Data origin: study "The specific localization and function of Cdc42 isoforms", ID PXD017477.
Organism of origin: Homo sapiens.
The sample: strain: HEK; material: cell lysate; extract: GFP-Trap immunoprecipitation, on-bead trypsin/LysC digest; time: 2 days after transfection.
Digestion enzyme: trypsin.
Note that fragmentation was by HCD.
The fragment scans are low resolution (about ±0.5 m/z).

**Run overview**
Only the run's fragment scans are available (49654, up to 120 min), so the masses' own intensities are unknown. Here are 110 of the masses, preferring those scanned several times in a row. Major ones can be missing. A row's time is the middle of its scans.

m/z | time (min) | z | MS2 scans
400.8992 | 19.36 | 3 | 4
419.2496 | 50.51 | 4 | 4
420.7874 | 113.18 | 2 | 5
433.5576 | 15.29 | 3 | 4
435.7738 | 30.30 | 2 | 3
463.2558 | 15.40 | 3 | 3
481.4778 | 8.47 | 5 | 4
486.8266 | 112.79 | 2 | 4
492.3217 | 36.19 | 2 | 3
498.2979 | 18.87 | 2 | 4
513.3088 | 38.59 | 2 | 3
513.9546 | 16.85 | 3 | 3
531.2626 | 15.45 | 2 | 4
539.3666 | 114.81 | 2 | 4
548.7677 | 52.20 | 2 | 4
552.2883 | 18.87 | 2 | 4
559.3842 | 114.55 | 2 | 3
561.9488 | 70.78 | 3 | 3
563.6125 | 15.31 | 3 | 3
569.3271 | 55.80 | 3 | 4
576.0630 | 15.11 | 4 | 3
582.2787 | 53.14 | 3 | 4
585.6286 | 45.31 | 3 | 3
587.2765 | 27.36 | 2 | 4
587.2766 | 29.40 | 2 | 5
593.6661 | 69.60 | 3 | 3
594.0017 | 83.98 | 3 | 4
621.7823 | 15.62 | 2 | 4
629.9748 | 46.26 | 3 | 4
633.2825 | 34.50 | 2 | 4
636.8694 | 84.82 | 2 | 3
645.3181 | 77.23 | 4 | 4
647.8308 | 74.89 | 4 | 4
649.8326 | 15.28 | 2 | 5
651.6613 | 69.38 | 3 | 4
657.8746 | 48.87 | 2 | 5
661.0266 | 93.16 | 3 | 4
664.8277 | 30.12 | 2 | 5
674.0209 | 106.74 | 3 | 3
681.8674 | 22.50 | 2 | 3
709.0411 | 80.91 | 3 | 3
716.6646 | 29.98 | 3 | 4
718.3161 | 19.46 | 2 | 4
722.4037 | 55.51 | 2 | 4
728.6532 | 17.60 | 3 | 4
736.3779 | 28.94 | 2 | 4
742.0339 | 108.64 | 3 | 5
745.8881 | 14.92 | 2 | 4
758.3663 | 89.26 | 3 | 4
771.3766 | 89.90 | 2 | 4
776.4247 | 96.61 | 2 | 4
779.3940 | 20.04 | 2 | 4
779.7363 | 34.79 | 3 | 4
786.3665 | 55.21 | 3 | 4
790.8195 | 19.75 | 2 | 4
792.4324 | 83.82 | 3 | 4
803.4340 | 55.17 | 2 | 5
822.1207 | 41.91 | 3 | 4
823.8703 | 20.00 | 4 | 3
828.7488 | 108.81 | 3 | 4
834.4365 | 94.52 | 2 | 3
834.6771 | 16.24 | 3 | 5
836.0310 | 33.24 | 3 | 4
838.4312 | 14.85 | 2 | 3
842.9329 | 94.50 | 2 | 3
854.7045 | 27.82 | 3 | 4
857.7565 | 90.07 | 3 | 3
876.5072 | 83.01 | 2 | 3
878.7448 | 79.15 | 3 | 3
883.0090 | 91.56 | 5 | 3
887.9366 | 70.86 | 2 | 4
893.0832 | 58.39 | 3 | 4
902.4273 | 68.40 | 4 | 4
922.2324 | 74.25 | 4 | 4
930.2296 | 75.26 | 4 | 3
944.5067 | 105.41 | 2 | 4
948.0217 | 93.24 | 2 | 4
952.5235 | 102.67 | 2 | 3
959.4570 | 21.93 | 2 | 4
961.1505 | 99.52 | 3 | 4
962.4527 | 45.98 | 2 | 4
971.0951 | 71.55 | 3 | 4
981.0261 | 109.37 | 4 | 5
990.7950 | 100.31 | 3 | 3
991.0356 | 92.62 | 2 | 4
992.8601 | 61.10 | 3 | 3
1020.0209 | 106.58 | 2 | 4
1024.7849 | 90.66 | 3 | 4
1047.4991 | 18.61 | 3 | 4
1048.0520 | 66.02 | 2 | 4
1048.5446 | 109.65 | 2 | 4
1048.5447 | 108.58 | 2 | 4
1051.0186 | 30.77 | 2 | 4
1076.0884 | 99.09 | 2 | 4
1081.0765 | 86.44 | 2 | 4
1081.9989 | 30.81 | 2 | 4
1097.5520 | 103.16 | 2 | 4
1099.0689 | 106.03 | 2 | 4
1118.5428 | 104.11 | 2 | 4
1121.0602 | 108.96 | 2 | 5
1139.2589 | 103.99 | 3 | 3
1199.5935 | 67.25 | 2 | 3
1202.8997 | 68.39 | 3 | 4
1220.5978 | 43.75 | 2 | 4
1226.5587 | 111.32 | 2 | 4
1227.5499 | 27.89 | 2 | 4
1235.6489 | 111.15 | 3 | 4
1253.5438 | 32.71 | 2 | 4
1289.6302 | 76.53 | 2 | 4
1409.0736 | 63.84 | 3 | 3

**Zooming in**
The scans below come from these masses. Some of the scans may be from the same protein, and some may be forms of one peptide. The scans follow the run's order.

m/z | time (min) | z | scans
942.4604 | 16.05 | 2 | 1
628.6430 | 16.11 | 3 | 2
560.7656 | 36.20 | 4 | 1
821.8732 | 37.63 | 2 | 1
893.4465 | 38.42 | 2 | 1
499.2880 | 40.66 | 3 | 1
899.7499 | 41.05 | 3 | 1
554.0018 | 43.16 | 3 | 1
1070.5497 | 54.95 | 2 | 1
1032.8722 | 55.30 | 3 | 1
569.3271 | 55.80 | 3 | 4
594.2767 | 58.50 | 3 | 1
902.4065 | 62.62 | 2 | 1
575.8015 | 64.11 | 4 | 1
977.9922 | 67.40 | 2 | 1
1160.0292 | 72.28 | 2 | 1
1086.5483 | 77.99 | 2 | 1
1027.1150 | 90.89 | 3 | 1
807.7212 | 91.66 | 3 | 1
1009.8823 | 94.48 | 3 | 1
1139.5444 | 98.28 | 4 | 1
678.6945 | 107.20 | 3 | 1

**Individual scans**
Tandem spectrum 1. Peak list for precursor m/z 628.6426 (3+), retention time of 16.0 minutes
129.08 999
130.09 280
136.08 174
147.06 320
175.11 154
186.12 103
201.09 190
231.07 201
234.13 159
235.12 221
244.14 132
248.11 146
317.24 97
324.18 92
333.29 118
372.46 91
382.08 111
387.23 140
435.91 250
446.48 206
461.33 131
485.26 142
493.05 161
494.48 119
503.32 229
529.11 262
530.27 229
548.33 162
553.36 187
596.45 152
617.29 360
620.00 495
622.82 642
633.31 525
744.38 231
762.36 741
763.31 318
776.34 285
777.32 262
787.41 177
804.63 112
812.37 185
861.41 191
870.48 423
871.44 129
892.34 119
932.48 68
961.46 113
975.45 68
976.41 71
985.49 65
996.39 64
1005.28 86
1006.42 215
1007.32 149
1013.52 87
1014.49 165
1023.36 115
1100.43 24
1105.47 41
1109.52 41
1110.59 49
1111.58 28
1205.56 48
What each peak is:
147.06	y1 +K
234.13	y2 +S
333.29	y3 +V
461.33	y4 +K
231.07	y4^2+
633.31	y6 +GD
317.24	y6^2+
762.36	y7 +E
861.41	y8 +V
975.45	y9 +N
1205.56	y11 +DD
494.48	y13^3+ +FQ
1023.36	b8
129.08	y1-H2O
744.38	y7-H2O
387.23	b3-NH3
892.34	b7-NH3
503.32	b8-H2O^2+
1105.47	b9-NH3
617.29	b10-H2O^2+
248.11	a2
776.34	b13^2+ or b6-H2O
622.82	p-H2O^3+
763.31	y7 iso1
Leading candidate: QFKFQDDNVEGDKVSK (confidence 99%)
From: Nuclear pore complex protein Nup205 (NUP205, Q92621)

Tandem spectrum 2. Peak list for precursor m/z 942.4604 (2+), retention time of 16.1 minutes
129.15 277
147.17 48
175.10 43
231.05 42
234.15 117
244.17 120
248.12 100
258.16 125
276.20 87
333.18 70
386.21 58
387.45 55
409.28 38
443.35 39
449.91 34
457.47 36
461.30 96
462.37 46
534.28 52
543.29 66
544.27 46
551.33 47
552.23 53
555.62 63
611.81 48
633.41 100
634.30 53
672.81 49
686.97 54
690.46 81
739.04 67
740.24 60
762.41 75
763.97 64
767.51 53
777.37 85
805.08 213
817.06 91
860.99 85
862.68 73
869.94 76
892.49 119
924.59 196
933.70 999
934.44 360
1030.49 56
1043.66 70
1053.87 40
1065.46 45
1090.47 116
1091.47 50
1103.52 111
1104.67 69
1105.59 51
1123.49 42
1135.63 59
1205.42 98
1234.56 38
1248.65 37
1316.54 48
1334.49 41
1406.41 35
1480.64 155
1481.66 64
Same neutral mass as scan 1, at another charge and at about the same time. Shared peaks include that scan's y1, y2, y3, y4, y6, y7 and y11.
What each peak is:
147.17	y1 +K
234.15	y2 +S
333.18	y3 +V
461.30	y4 +K
633.41	y6 +GD
762.41	y7 +E
1090.47	y10 +DNV
1205.42	y11 +D
1480.64	y13 +FQ
805.08	y14^2+ +K
276.20	b2 +QF
551.33	b4 +KF
129.15	y1-H2O
443.35	y4-H2O
1316.54	y12-NH3
258.16	b2-H2O
386.21	b3-H2O
534.28	b4-NH3
777.37	b6-NH3
892.49	b7-NH3
1234.56	b10-NH3
817.06	b14-H2O^2+
248.12	a2
933.70	p-H2O^2+
934.44	p-NH3^2+
634.30	y6 iso1
1091.47	y10 iso1
1481.66	y13 iso1
Leading candidate: QFKFQDDNVEGDKVSK (confidence 99%)
From: Nuclear pore complex protein Nup205 (NUP205, Q92621)

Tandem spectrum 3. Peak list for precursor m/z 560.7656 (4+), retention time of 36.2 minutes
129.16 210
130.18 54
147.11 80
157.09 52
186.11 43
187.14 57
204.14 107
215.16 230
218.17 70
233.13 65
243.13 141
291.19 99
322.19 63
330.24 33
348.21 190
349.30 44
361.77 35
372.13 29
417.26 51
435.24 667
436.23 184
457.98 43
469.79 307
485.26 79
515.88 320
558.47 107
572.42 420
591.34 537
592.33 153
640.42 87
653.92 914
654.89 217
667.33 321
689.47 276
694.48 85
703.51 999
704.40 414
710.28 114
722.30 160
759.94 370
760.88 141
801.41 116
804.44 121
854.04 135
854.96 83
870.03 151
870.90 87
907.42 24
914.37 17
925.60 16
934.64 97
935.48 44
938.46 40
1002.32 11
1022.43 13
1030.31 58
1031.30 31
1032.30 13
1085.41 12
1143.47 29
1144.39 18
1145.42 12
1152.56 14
What each peak is:
147.11	y1 +K
591.34	y5
722.30	y6 +M
361.77	y6^2+
759.94	b12^2+
129.16	y1-H2O
592.33	y5 iso1
Leading candidate: EELELEEVDLYRMNSQDK (confidence 90%)
From: E3 ubiquitin-protein ligase PDZRN3 (PDZRN3, Q9UPQ7)

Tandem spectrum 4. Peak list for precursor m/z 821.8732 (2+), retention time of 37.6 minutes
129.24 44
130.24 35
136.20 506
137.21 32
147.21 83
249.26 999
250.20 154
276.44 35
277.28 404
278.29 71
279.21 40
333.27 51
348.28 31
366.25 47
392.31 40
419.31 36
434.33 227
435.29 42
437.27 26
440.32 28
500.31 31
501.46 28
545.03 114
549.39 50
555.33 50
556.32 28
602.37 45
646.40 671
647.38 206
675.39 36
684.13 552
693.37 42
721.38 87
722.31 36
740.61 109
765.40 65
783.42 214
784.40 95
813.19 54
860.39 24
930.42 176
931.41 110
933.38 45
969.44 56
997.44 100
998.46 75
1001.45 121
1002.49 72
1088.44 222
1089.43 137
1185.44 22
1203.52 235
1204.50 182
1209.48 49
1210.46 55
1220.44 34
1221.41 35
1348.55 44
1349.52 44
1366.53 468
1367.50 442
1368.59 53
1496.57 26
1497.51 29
What each peak is:
147.21	y1 +K
333.27	y3 +GE
434.33	y4 +T
549.39	y5 +D
646.40	y6 +P
783.42	y7 +H
392.31	y7^2+
930.42	y8 +F
1001.45	y9 +A
1088.44	y10 +S
545.03	y10^2+
1203.52	y11 +D
602.37	y11^2+
1366.53	y12 +Y
684.13	y12^2+
740.61	y13^2+ +I
277.28	b2 +YI
440.32	b3 +Y
555.33	b4 +D
860.39	b7 +SAF
997.44	b8 +H
1209.48	b10 +PD
1496.57	b13 +TGE
129.24	y1-H2O
765.40	y7-H2O
1185.44	y11-H2O
1348.55	y12-H2O
249.26	a2
969.44	a8
435.29	y4 iso1
647.38	y6 iso1
784.40	y7 iso1
931.41	y8 iso1
998.46	b8 iso1
1002.49	y9 iso1
1089.43	y10 iso1
1204.50	y11 iso1
1497.51	b13 iso1
Leading candidate: YIYDSAFHPDTGEK (confidence 99%)
From: Sideroflexin-1 (SFXN1, Q9H9B4)

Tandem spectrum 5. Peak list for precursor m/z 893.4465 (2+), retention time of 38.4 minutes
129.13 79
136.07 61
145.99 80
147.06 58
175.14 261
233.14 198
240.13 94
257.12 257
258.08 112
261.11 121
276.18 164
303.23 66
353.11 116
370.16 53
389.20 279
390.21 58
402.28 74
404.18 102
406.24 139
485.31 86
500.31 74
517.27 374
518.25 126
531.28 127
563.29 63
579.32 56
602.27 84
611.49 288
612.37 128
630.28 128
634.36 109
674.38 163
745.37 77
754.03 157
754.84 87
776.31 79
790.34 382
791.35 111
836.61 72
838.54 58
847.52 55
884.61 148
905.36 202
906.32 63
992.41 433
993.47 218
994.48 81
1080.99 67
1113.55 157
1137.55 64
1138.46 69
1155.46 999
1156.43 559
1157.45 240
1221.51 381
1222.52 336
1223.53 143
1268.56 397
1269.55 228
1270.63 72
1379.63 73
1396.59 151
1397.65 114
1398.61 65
What each peak is:
147.06	y1 +K
1138.46	y10
1269.55	y11 +M
257.12	b2 +QK
370.16	b3 +I
517.27	b4 +F
905.36	b7 +MQE
992.41	b8 +S
1379.63	b12
129.13	y1-H2O
389.20	y3-H2O
240.13	b2-NH3
353.11	b3-NH3
500.31	b4-NH3
630.28	b5-H2O
884.61	p-H2O^2+
518.25	b4 iso1
906.32	b7 iso1
993.47	b8 iso1
1270.63	y11 iso1
Leading candidate: QKIFMQESDASNFLK (confidence 95%)
From: Unique cartilage matrix-associated protein (UCMA, Q8WVF2)

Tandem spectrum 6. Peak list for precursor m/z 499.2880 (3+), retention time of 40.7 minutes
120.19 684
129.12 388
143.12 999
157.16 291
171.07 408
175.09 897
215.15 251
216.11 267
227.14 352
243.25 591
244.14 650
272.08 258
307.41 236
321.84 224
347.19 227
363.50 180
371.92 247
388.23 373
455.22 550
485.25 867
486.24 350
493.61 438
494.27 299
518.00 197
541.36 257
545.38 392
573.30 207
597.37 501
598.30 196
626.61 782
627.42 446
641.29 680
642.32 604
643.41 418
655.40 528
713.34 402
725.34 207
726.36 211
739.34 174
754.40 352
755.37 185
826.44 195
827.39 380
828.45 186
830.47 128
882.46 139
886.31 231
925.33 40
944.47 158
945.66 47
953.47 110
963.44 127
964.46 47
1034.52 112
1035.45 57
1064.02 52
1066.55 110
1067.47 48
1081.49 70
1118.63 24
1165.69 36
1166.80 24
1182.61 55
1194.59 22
What each peak is:
175.09	y1 +R
371.92	y6^2+
545.38	y9^2+ +SFI
244.14	b2 +SR
494.27	b4 +YS
641.29	b5 +F
754.40	b6 +I
882.46	b7 +Q
953.47	b8 +A
1066.55	b9 +L
1165.69	b10 +V
227.14	b2-NH3
216.11	a2
493.61	p-H2O^3+
120.19	immonium F
755.37	b6 iso1
1067.47	b9 iso1
1166.80	b10 iso1
Leading candidate: SRYSFIQALVRR (confidence 99%)
From: Nuclear pore complex protein Nup205 (NUP205, Q92621)

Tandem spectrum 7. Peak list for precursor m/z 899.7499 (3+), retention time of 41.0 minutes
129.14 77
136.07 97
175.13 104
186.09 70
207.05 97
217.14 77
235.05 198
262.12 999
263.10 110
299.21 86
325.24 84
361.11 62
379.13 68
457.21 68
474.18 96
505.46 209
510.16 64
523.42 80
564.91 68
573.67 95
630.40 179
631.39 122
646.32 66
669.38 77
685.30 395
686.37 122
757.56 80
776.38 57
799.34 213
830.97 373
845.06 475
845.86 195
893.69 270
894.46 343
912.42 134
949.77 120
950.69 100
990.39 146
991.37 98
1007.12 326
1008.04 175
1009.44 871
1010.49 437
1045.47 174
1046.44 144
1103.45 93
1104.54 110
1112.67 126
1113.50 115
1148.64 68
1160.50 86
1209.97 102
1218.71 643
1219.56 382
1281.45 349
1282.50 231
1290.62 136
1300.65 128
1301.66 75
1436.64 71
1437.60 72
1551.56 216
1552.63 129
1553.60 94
What each peak is:
175.13	y1 +R
262.12	y2 +S
474.18	y4 +PD
685.30	y6 +PN
799.34	y7 +N
912.42	y8 +L
1009.44	y9 +P
505.46	y9^2+
573.67	y10^2+ +H
186.09	b2 +AN
1160.50	b11
1436.64	b13 +FE
1551.56	b14 +D
776.38	b14^2+
845.06	b15^2+ +H
949.77	b17^2+ +PL
1007.12	b18^2+ +N
1112.67	b20^2+ +PN
1218.71	b22^2+ +PD
1103.45	b20-H2O^2+
1209.97	b22-NH3^2+ or b22-H2O^2+
686.37	y6 iso1
1010.49	y9 iso1
1437.60	b13 iso1
1552.63	b14 iso1
Leading candidate: ANMGVSREDVTFEDHPLNPNPDSR (confidence 99%)
From: TBC1 domain family member 13 (TBC1D13, Q9NVG8)

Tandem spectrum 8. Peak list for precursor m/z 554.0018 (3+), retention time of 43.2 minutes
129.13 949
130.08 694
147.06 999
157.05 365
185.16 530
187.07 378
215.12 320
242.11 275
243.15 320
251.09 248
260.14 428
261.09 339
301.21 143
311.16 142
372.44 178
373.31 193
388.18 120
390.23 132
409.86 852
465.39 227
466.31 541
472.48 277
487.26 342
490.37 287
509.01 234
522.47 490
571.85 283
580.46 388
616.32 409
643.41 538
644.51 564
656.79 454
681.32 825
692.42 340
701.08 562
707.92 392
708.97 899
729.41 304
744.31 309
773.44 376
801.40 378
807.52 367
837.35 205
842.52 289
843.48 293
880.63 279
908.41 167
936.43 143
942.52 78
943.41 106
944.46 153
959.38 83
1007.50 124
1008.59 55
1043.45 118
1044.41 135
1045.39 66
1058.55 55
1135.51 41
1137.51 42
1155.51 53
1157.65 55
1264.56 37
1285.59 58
What each peak is:
147.06	y1 +K
260.14	y2 +L
373.31	y3 +I
187.07	y3^2+
251.09	y4^2+ +K
616.32	y5 +D
729.41	y6 +L
842.52	y7 +L
490.37	y8^2+ +H
681.32	b6
409.86	b7^2+ +H
466.31	b8^2+ +L
311.16	b8^3+
1044.41	b9 +L
580.46	b10^2+ +D
644.51	b11^2+ +K
701.08	b12^2+ +I
242.11	y2-H2O
129.13	a1 or y1-H2O
1045.39	b9 iso1
Leading candidate: RQPEAVHLLDKILK (confidence 99%)
From: Nuclear pore complex protein Nup205 (NUP205, Q92621)

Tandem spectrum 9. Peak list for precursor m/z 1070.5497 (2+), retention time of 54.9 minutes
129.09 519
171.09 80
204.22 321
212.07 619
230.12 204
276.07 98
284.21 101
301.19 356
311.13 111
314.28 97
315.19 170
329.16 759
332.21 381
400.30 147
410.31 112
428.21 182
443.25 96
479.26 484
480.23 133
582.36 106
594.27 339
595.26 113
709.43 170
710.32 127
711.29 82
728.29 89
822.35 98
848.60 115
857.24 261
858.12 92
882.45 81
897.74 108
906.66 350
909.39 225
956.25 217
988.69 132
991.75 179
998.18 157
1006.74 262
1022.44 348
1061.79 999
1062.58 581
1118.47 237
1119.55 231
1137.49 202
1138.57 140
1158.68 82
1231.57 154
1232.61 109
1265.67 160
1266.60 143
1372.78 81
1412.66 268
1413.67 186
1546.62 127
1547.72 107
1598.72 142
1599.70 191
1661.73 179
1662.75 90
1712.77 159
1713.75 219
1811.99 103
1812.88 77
What each peak is:
204.22	y2 +GK
332.21	y3 +K
479.26	y4 +F
594.27	y5 +D
709.43	y6 +D
822.35	y7 +L
909.39	y8 +S
1022.44	y9 +L
1137.49	y10 +D
1265.67	y11 +K
1412.66	y12 +F
1598.72	y14 +GE
1712.77	y15 +N
1811.99	y16 +V
906.66	y16^2+
956.25	y17^2+ +V
991.75	y18^2+ +A
230.12	b3 +GTA
329.16	b4 +V
428.21	b5 +V
728.29	b8 +NGE
1118.47	b11 +FKD
1231.57	b12 +L
1546.62	b15 +SLD
1661.73	b16 +D
129.09	y1-H2O
315.19	y3-NH3
212.07	b3-H2O
311.13	b4-H2O
410.31	b5-H2O
582.36	b7-NH3
301.19	a4
400.30	a5
857.24	b9-H2O or y15^2+
1061.79	p-H2O^2+
480.23	y4 iso1
595.26	y5 iso1
1138.57	y10 iso1
1232.61	b12 iso1
1266.60	y11 iso1
1547.72	b15 iso1
1662.75	b16 iso1
1812.88	y16 iso1
Leading candidate: GTAVVNGEFKDLSLDDFKGK (confidence 99%)
From: Thioredoxin-dependent peroxide reductase, mitochondrial (PRDX3, P30048)

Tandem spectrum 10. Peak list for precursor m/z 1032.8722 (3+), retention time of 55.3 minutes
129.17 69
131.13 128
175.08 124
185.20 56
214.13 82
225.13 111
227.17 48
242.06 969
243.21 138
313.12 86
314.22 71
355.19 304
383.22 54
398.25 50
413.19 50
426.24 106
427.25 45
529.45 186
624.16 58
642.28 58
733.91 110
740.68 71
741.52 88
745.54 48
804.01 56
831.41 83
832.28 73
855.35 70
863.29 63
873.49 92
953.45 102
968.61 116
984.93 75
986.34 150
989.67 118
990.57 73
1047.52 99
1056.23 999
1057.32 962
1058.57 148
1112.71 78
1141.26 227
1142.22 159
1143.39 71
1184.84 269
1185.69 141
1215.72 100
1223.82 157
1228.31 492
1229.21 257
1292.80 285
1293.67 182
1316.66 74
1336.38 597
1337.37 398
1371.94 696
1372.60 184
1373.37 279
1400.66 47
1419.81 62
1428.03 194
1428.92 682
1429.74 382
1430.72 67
What each peak is:
175.08	y1 +R
831.41	y7
529.45	y9^2+ +PE
1215.72	y11 +GT
1316.66	y12 +T
1429.74	y13 +L
1056.23	y19^2+
1112.71	y20^2+ +I
1141.26	y21^2+ +G
1184.84	y22^2+ +S
1228.31	y23^2+ +S
1292.80	y24^2+ +E
1336.38	y25^2+ +S
1371.94	y26^2+ +A
1428.03	y27^2+ +I
242.06	b2 +IQ
355.19	b3 +I
426.24	b4 +A
642.28	b6 +SE
873.49	b9 +SSG
986.34	b10 +I
225.13	b2-NH3
855.35	b9-H2O
214.13	a2
398.25	a4
1047.52	y19-NH3^2+ or y19-H2O^2+
1430.72	y13 iso1
Leading candidate: IQIASESSGIPERPCVLTGTPESIEQAKR (confidence 90%)
From: Far upstream element-binding protein 3 (FUBP3, Q96I24)

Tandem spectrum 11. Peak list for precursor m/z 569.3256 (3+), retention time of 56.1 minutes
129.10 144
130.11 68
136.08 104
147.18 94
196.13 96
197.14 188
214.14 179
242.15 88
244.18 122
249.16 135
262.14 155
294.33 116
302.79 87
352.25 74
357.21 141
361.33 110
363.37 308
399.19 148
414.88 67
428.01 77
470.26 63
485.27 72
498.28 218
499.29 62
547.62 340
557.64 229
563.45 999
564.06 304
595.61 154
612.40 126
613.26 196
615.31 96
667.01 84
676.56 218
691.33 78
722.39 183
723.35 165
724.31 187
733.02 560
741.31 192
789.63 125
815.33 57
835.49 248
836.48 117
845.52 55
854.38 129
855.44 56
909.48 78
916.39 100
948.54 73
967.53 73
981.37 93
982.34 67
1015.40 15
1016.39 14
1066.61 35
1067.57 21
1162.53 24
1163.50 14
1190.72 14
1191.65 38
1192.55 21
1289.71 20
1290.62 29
What each peak is:
147.18	y1 +K
262.14	y2 +D
399.19	y3 +H
498.28	y4 +V
613.26	y5 +D
741.31	y6 +Q
854.38	y7 +L
428.01	y7^2+
967.53	y8 +I
676.56	y11^2+ +IRD
733.02	y12^2+ +I
789.63	y13^2+ +L
242.15	b2 +QL
547.62	b9^2+
129.10	y1-H2O
244.18	y2-H2O
724.31	y6-NH3
722.39	b6-NH3
835.49	b7-NH3
948.54	b8-NH3
1190.72	b10-H2O
1191.65	b10-NH3
1289.71	b11-H2O
214.14	a2
563.45	p-H2O^3+
499.29	y4 iso1
836.48	b7-NH3 iso1
855.44	y7 iso1
1192.55	b10-NH3 iso1
Leading candidate: QLIIRDILQDVHDK (confidence 99%)
From: Nuclear pore complex protein Nup205 (NUP205, Q92621)

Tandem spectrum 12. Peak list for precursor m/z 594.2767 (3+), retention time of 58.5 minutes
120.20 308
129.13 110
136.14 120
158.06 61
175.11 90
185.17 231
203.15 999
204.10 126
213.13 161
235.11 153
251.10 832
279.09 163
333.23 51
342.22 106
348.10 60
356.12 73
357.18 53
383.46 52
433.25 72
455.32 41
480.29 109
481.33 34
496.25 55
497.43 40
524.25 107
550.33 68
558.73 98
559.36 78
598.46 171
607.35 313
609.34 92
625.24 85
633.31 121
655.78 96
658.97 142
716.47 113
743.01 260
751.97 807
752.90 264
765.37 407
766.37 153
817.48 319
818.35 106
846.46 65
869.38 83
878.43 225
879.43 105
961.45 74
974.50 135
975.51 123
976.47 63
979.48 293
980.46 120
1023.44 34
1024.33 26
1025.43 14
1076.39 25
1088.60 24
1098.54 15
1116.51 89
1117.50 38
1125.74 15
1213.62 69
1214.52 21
What each peak is:
175.11	y1 +R
333.23	y3 +GT
480.29	y4 +F
609.34	y5 +E
765.37	y7 +GV
383.46	y7^2+
878.43	y8 +I
979.48	y9 +T
1116.51	y10 +H
558.73	y10^2+
1213.62	y11 +P
607.35	y11^2+
658.97	y12^2+ +C
716.47	y13^2+ +D
751.97	y14^2+ +A
817.48	y15^2+ +M
279.09	b2 +FM
961.45	y9-H2O
1098.54	y10-H2O
598.46	y11-H2O^2+
743.01	y14-H2O^2+
251.10	a2
120.20	immonium F
481.33	y4 iso1
766.37	y7 iso1
879.43	y8 iso1
980.46	y9 iso1
1117.50	y10 iso1
1214.52	y11 iso1
Leading candidate: FMADCPHTIGVEFGTR (confidence 90%)
From: Ras-related protein Rab-14 (RAB14, P61106)

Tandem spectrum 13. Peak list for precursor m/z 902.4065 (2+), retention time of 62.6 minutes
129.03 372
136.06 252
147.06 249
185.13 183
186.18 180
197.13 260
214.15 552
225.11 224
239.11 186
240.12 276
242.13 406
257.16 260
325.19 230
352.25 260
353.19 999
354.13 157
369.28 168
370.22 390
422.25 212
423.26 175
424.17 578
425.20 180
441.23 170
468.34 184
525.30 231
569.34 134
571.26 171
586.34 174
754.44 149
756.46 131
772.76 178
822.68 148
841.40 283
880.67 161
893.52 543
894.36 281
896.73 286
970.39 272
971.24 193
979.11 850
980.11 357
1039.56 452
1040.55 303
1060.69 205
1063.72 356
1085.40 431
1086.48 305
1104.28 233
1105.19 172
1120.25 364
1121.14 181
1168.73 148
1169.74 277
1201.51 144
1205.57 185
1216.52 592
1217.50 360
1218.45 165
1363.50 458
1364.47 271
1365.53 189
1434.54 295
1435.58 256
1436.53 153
What each peak is:
147.06	y1 +K
422.25	y3 +FQ
525.30	y4 +C
754.44	y6 +TQ
841.40	y7 +S
970.39	y8 +E
1085.40	y9 +D
1216.52	y10 +M
1363.50	y11 +F
1434.54	y12 +A
242.13	b2 +QL
370.22	b3 +Q
441.23	b4 +A
129.03	y1-H2O
257.16	y2-H2O
225.11	b2-NH3
352.25	b3-H2O
353.19	b3-NH3
424.17	b4-NH3
571.26	b5-NH3
214.15	a2
893.52	p-H2O^2+
354.13	b3-NH3 iso1
425.20	b4-NH3 iso1
971.24	y8 iso1
1086.48	y9 iso1
1217.50	y10 iso1
1364.47	y11 iso1
1435.58	y12 iso1
Leading candidate: QLQAFMDESTQCFQK (confidence 90%)
From: Kinetochore-associated protein DSN1 homolog (DSN1, Q9H410)

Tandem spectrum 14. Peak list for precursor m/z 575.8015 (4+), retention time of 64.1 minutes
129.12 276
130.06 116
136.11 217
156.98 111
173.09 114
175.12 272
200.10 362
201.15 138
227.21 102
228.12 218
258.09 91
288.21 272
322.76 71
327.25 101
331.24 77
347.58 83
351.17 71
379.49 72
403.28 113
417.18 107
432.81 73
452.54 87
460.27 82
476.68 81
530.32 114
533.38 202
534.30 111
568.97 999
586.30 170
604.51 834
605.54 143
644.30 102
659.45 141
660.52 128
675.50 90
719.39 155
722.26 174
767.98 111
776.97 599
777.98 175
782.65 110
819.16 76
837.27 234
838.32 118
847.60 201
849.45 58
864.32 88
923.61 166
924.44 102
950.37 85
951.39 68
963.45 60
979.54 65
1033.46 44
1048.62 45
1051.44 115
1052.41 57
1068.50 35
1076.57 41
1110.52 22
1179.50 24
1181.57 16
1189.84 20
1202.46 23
What each peak is:
403.28	y4
460.27	y5 +G
644.30	y7 +PS
322.76	y7^2+
351.17	y8^2+ +G
864.32	y9 +Y
432.81	y9^2+
963.45	y10 +V
1076.57	y11 +L
1189.84	y12 +L
923.61	y18^2+
228.12	b2 +NL
327.25	b3 +V
129.12	y1-H2O
258.09	y2-NH3
776.97	y15-H2O^2+
1068.50	b21-H2O^2+
200.10	a2
849.45	a8
136.11	immonium Y
Leading candidate: NLVQCGDFPHLLVYGPSGAGKK (confidence 90%)
From: Replication factor C subunit 3 (RFC3, P40938)

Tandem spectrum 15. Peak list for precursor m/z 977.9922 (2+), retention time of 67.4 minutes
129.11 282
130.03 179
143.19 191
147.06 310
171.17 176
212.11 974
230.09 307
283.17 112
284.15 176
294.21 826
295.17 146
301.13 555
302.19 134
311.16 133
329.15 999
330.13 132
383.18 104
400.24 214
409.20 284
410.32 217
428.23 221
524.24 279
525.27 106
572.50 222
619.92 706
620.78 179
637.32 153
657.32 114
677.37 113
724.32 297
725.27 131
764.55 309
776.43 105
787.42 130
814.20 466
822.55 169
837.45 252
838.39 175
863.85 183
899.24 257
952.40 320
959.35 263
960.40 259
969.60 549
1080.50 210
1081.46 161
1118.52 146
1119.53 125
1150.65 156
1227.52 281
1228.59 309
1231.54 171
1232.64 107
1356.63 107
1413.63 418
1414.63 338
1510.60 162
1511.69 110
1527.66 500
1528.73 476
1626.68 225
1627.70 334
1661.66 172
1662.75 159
Relative to scan 9, the neutral mass is about 185.11 Da lighter. Recurring here: scan 9's b3, b4, b5, b11, b12 and b16. Shifted by that mass: that scan's y3 to 147.06 (y1 here), y4 to 294.21 (y2 here), y5 to 409.20 (y3 here), y7 to 637.32 (y5 here), y8 to 724.32 (y6 here).
What each peak is:
147.06	y1 +K
294.21	y2 +F
409.20	y3 +D
637.32	y5 +LD
724.32	y6 +S
837.45	y7 +L
952.40	y8 +D
1080.50	y9 +K
1227.52	y10 +F
1356.63	y11 +E
1413.63	y12 +G
1527.66	y13 +N
764.55	y13^2+
1626.68	y14 +V
814.20	y14^2+
899.24	y16^2+ +AV
230.09	b3 +GTA
329.15	b4 +V
428.23	b5 +V
1118.52	b11
1231.54	b12 +L
1661.66	b16
129.11	y1-H2O
1510.60	y13-NH3
212.11	b3-H2O
311.16	b4-H2O
301.13	a4
400.24	a5
524.24	y4 or b6-H2O
725.27	y6 iso1
838.39	y7 iso1
1081.46	y9 iso1
1119.53	b11 iso1
1232.64	b12 iso1
1414.63	y12 iso1
1511.69	y13-NH3 iso1
1528.73	y13 iso1
1662.75	b16 iso1
Leading candidate: GTAVVNGEFKDLSLDDFK (confidence 99%)
From: Thioredoxin-dependent peroxide reductase, mitochondrial (PRDX3, P30048)

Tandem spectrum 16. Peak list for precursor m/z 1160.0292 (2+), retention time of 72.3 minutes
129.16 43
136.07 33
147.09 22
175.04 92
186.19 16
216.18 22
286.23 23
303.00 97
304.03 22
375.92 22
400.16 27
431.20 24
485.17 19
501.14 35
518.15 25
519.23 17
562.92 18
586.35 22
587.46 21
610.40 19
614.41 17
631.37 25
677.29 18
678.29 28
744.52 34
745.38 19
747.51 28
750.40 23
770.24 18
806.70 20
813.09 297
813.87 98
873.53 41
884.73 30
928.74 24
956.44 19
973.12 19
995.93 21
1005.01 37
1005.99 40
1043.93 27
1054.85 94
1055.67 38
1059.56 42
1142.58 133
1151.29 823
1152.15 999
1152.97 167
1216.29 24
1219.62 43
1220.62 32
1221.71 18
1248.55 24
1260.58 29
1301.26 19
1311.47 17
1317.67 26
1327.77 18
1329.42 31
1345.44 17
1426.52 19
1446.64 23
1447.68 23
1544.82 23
What each peak is:
175.04	y1 +R
431.20	y4 +GAQ
631.37	y6 +LS
744.52	y7 +I
873.53	y8 +E
1059.56	y10 +GE
747.51	y13^2+ +FMR
813.09	y14^2+ +M
216.18	b2 +QS
1260.58	b10
1317.67	b11 +G
1446.64	b12 +E
286.23	y2-NH3
400.16	b4-NH3
677.29	b6-H2O
678.29	b6-NH3
1151.29	p-H2O^2+
136.07	immonium Y
745.38	y7 iso1
1447.68	b12 iso1
Leading candidate: QSNSYDMFMRGEEILSGAQR (confidence 99%)
From: Aspartate--tRNA ligase, cytoplasmic (DARS1, P14868)

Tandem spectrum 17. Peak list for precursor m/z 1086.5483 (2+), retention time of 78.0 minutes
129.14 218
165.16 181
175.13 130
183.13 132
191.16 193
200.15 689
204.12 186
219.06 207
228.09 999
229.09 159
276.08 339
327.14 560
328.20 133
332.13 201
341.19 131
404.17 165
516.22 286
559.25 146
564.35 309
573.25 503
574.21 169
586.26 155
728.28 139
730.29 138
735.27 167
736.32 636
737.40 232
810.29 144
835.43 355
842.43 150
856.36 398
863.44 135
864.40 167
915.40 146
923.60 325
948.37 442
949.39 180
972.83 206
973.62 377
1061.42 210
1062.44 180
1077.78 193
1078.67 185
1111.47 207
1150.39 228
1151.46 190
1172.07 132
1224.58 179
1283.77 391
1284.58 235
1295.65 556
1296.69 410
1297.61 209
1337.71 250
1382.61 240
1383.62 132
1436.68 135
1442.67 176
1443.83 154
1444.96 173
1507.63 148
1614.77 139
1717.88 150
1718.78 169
Relative to scan 14, this peptide measures about 128.09 Da lighter. The peaks in common include that scan's b2 and b3. Shifted by that mass: that scan's y5 to 332.13 (y4 here), y7 to 516.22 (y6 here), y9 to 736.32 (y8 here), y10 to 835.43 (y9 here), y11 to 948.37 (y10 here).
What each peak is:
204.12	y2 +GK
332.13	y4 +GA
516.22	y6 +PS
573.25	y7 +G
736.32	y8 +Y
835.43	y9 +V
948.37	y10 +L
1061.42	y11 +L
1295.65	y13 +PH
1442.67	y14 +F
1614.77	y16 +GD
1717.88	y17 +C
923.60	y18^2+ +Q
228.09	b2 +NL
327.14	b3 +V
730.29	b7
1111.47	b10 +FPH
1224.58	b11 +L
1337.71	b12 +L
1436.68	b13 +V
200.15	a2
1077.78	p-H2O^2+
574.21	y7 iso1
737.40	y8 iso1
949.39	y10 iso1
1062.44	y11 iso1
1296.69	y13 iso1
1443.83	y14 iso1
1718.78	y17 iso1
Leading candidate: NLVQCGDFPHLLVYGPSGAGK (confidence 90%)
From: Replication factor C subunit 3 (RFC3, P40938)

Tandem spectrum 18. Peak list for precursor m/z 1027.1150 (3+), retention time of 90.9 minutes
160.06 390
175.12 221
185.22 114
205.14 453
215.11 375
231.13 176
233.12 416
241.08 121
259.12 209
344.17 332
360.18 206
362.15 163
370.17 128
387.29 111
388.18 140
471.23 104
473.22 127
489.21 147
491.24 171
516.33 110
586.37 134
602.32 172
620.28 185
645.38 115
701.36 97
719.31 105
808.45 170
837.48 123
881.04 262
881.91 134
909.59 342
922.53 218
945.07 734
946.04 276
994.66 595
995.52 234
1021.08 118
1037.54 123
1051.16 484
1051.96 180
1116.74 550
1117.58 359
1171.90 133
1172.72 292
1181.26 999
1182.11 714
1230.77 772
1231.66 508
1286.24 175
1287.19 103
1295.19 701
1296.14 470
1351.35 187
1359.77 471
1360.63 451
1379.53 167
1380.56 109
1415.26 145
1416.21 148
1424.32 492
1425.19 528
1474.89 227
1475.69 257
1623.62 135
What each peak is:
175.12	y1 +R
387.29	y3 +LV
516.33	y4 +E
645.38	y5 +E
808.45	y6 +Y
922.53	y7 +N
1379.53	y12
1623.62	y14 +ED
881.04	y15^2+ +H
909.59	y16^2+ +G
945.07	y17^2+ +A
994.66	y18^2+ +V
1051.16	y19^2+ +L
1116.74	y20^2+ +M
1181.26	y21^2+ +E
1230.77	y22^2+ +V
1295.19	y23^2+ +E
1359.77	y24^2+ +E
1424.32	y25^2+ +E
1474.89	y26^2+ +T
233.12	b2 +MT
362.15	b3 +E
491.24	b4 +E
620.28	b5 +E
719.31	b6 +V
360.18	b6^2+
370.17	y3-NH3
1286.24	y23-H2O^2+
1415.26	y25-H2O^2+
215.11	b2-H2O
344.17	b3-H2O
473.22	b4-H2O
602.32	b5-H2O
205.14	a2
701.36	b6-H2O or y19^3+
1021.08	p-H2O^3+
1380.56	y12 iso1
Leading candidate: MTEEEVEMLVAGHEDSN[-17.0265]GCINYEELVR (confidence 35%)
From: a variant or close relative of Myosin light polypeptide 6 (MYL6, P60660), if the peptide is right

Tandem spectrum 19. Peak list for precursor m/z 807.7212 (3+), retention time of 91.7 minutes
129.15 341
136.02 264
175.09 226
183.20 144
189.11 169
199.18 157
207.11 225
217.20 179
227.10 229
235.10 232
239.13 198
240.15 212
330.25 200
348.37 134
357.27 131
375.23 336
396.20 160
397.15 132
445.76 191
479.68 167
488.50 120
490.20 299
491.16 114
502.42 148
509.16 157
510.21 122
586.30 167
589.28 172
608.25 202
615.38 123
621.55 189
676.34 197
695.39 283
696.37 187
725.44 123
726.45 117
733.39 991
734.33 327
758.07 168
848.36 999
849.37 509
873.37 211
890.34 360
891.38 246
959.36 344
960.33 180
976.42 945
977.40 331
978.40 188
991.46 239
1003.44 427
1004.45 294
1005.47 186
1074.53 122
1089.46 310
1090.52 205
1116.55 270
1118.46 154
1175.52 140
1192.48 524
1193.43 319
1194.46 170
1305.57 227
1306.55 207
What each peak is:
175.09	y1 +R
375.23	y3 +AE
490.20	y4 +D
589.28	y5 +V
676.34	y6 +S
733.39	y7 +G
848.36	y8 +D
976.42	y9 +Q
1089.46	y10 +I
1192.48	y11 +C
1305.57	y12 +L
235.10	b2 +AY
608.25	b5 +MQN
890.34	b8 +PNA
1003.44	b9 +I
1116.55	b10 +I
615.38	b11^2+ +L
959.36	y9-NH3
207.11	a2
873.37	b16^2+ or b8-NH3
1175.52	y21^2+ or y11-NH3
136.02	immonium Y
491.16	y4 iso1
734.33	y7 iso1
849.37	y8 iso1
891.38	b8 iso1
960.33	y9-NH3 iso1
977.40	y9 iso1
1004.45	b9 iso1
1090.52	y10 iso1
1193.43	y11 iso1
1306.55	y12 iso1
Leading candidate: AYMQNPNAIILCIQDGSVDAER (confidence 90%)
From: Dynamin-like GTPase OPA1, mitochondrial (OPA1, O60313)

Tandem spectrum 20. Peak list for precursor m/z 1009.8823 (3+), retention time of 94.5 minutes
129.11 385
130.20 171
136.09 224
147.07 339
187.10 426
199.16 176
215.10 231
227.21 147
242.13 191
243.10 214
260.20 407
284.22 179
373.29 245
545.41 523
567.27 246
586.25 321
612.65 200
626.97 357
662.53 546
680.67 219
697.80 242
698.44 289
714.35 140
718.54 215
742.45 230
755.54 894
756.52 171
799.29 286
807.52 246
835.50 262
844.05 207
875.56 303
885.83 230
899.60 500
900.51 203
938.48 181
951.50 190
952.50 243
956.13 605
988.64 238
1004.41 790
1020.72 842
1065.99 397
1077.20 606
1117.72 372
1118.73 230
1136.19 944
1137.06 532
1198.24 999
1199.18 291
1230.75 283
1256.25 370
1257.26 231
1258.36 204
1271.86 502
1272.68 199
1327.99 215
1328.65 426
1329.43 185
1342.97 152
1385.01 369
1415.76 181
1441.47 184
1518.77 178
What each peak is:
147.07	y1 +K
260.20	y2 +L
373.29	y3 +L
875.56	y7
988.64	y8 +I
1117.72	y9 +E
1230.75	y10 +L
1415.76	y12 +GQ
1518.77	y13 +C
1342.97	y24^2+
215.10	b2 +TL
742.45	b7
952.50	b9 +PL
545.41	b10^2+ +H
626.97	b11^2+ +Y
662.53	b12^2+ +A
697.80	b13^2+ +A
755.54	b14^2+ +D
835.50	b16^2+ +CG
899.60	b17^2+ +Q
956.13	b18^2+ +L
1020.72	b19^2+ +E
1077.20	b20^2+ +I
718.54	b20^3+
1198.24	b22^2+ +LE
799.29	b22^3+
1271.86	b23^2+ +F
1328.65	b24^2+ +L
885.83	b24^3+
1385.01	b25^2+ +L
1441.47	b26^2+ +L
129.11	y1-H2O
242.13	y2-H2O
243.10	y2-NH3
844.05	y15-H2O^2+
187.10	a2
714.35	a7
136.09	immonium Y
1118.73	y9 iso1
Leading candidate: TLEGGRKPLHYAADCGQLEILEFLLLK (confidence 90%)
From: Myotrophin (MTPN, P58546)

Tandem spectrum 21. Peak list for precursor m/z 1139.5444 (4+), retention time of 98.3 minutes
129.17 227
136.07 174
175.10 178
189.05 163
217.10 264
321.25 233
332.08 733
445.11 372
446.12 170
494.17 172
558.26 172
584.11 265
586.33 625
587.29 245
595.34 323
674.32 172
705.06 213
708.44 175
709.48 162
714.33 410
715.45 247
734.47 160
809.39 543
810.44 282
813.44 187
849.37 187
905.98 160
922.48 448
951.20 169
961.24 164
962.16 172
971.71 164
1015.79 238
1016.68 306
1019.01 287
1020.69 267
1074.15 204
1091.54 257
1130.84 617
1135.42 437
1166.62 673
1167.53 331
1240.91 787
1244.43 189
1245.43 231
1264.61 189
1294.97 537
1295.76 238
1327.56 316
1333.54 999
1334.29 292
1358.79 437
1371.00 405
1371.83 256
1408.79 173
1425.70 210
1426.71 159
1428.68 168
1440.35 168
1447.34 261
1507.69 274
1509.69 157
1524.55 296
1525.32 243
What each peak is:
175.10	y1 +R
494.17	y4 +SMT
595.34	y5 +T
708.44	y6 +I
809.39	y7 +T
922.48	y8 +L
1166.62	y10 +PF
1358.79	y23^2+
1440.35	y24^2+ +Y
1524.55	y26^2+ +PA
1016.68	y26^3+
1294.97	y33^3+
1371.00	y35^3+ +LD
217.10	b2 +SE
332.08	b3 +D
445.11	b4 +L
558.26	b5 +L
705.06	b12^2+
1507.69	b13 +V
849.37	b22^3+
189.05	a2
136.07	immonium Y
810.44	y7 iso1
1167.53	y10 iso1
Leading candidate: SEDLLDYGPFRDVPAYSQDTFKVHYENNSPFLTITSMTR with an M+1 precursor (confidence 90%)
From: Dolichyl-diphosphooligosaccharide--protein glycosyltransferase subunit 1 (RPN1, P04843)

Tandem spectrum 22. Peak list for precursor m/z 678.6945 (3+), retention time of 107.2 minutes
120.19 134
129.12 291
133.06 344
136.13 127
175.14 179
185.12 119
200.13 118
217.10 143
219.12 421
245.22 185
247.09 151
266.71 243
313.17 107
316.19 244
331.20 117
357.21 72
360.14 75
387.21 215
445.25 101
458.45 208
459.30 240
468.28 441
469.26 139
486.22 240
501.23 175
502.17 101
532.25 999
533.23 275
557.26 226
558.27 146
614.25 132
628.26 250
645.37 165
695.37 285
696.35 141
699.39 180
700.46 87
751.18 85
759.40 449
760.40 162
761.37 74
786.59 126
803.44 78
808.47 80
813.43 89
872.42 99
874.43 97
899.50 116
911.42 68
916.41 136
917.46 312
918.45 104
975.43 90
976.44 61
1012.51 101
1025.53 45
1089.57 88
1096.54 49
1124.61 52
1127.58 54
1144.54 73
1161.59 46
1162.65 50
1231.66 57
What each peak is:
175.14	y1 +R
532.25	y4 +PLM[+15.9949]
266.71	y4^2+
645.37	y5 +I
759.40	y6 +N
872.42	y7 +I
975.43	y8 +C
1089.57	y9 +N
1231.66	y11 +AA
247.09	b2 +FV
803.44	b8
874.43	b9 +A
1162.65	b12 +ANC
695.37	b14^2+ +IN
1144.54	b12-H2O
219.12	a2
316.19	a3
533.23	y4 iso1
760.40	y6 iso1
976.44	y8 iso1
Leading candidate: FVPFAAVAAANCINIPLM[+15.9949]R (confidence 90%)
From: Sideroflexin-1 (SFXN1, Q9H9B4) (or a close relative)

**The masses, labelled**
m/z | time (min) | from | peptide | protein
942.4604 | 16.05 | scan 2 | QFKFQDDNVEGDKVSK | NUP205
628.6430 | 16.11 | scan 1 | QFKFQDDNVEGDKVSK | NUP205
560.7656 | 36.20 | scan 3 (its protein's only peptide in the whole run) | EELELEEVDLYRMNSQDK | PDZRN3 (rests on one peptide)
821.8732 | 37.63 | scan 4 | YIYDSAFHPDTGEK | SFXN1
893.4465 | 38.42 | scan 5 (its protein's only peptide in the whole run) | QKIFMQESDASNFLK | UCMA (rests on one peptide)
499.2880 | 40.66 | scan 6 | SRYSFIQALVRR | NUP205
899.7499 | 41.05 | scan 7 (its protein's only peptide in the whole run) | ANMGVSREDVTFEDHPLNPNPDSR | TBC1D13 (rests on one peptide)
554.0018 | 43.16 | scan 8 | RQPEAVHLLDKILK | NUP205
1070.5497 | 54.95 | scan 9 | GTAVVNGEFKDLSLDDFKGK | PRDX3
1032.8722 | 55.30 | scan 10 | IQIASESSGIPERPCVLTGTPESIEQAKR | FUBP3
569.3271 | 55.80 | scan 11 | QLIIRDILQDVHDK | NUP205
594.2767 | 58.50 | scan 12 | FMADCPHTIGVEFGTR | RAB14
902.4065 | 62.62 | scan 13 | QLQAFMDESTQCFQK | DSN1
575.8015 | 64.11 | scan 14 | NLVQCGDFPHLLVYGPSGAGKK | RFC3
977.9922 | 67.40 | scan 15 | GTAVVNGEFKDLSLDDFK | PRDX3
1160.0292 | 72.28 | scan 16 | QSNSYDMFMRGEEILSGAQR | DARS1
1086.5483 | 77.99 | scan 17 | NLVQCGDFPHLLVYGPSGAGK | RFC3
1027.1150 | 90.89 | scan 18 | MTEEEVEMLVAGHEDSN[-17.0265]GCINYEELVR (only a guess) | a variant or close relative of MYL6, if the peptide is right
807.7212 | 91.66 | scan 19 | AYMQNPNAIILCIQDGSVDAER | OPA1
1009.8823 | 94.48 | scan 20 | TLEGGRKPLHYAADCGQLEILEFLLLK | MTPN
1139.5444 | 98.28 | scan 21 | SEDLLDYGPFRDVPAYSQDTFKVHYENNSPFLTITSMTR with an M+1 precursor | RPN1
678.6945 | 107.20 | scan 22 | FVPFAAVAAANCINIPLM[+15.9949]R | SFXN1 (or a close relative)

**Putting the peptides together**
- Scans 1, 2, 6, 8 and 11: 4 peptides of Nuclear pore complex protein Nup205 (NUP205, Q92621). These scans cover residues 31-44, 1308-1321, 1730-1745 and 1991-2002 of its 2012 residues.
- Scans 4 and 22: 2 peptides of Sideroflexin-1 (SFXN1, Q9H9B4). These scans cover residues 73-86 and 179-197 of its 322 residues. 1 of the peptides could also come from a close relative.
- Scans 9 and 15: 2 peptides of Thioredoxin-dependent peroxide reductase, mitochondrial (PRDX3, P30048). These scans cover residues 74-93 of its 256 residues.
- Scans 14 and 17: 2 peptides of Replication factor C subunit 3 (RFC3, P40938). These scans cover residues 28-49 of its 356 residues.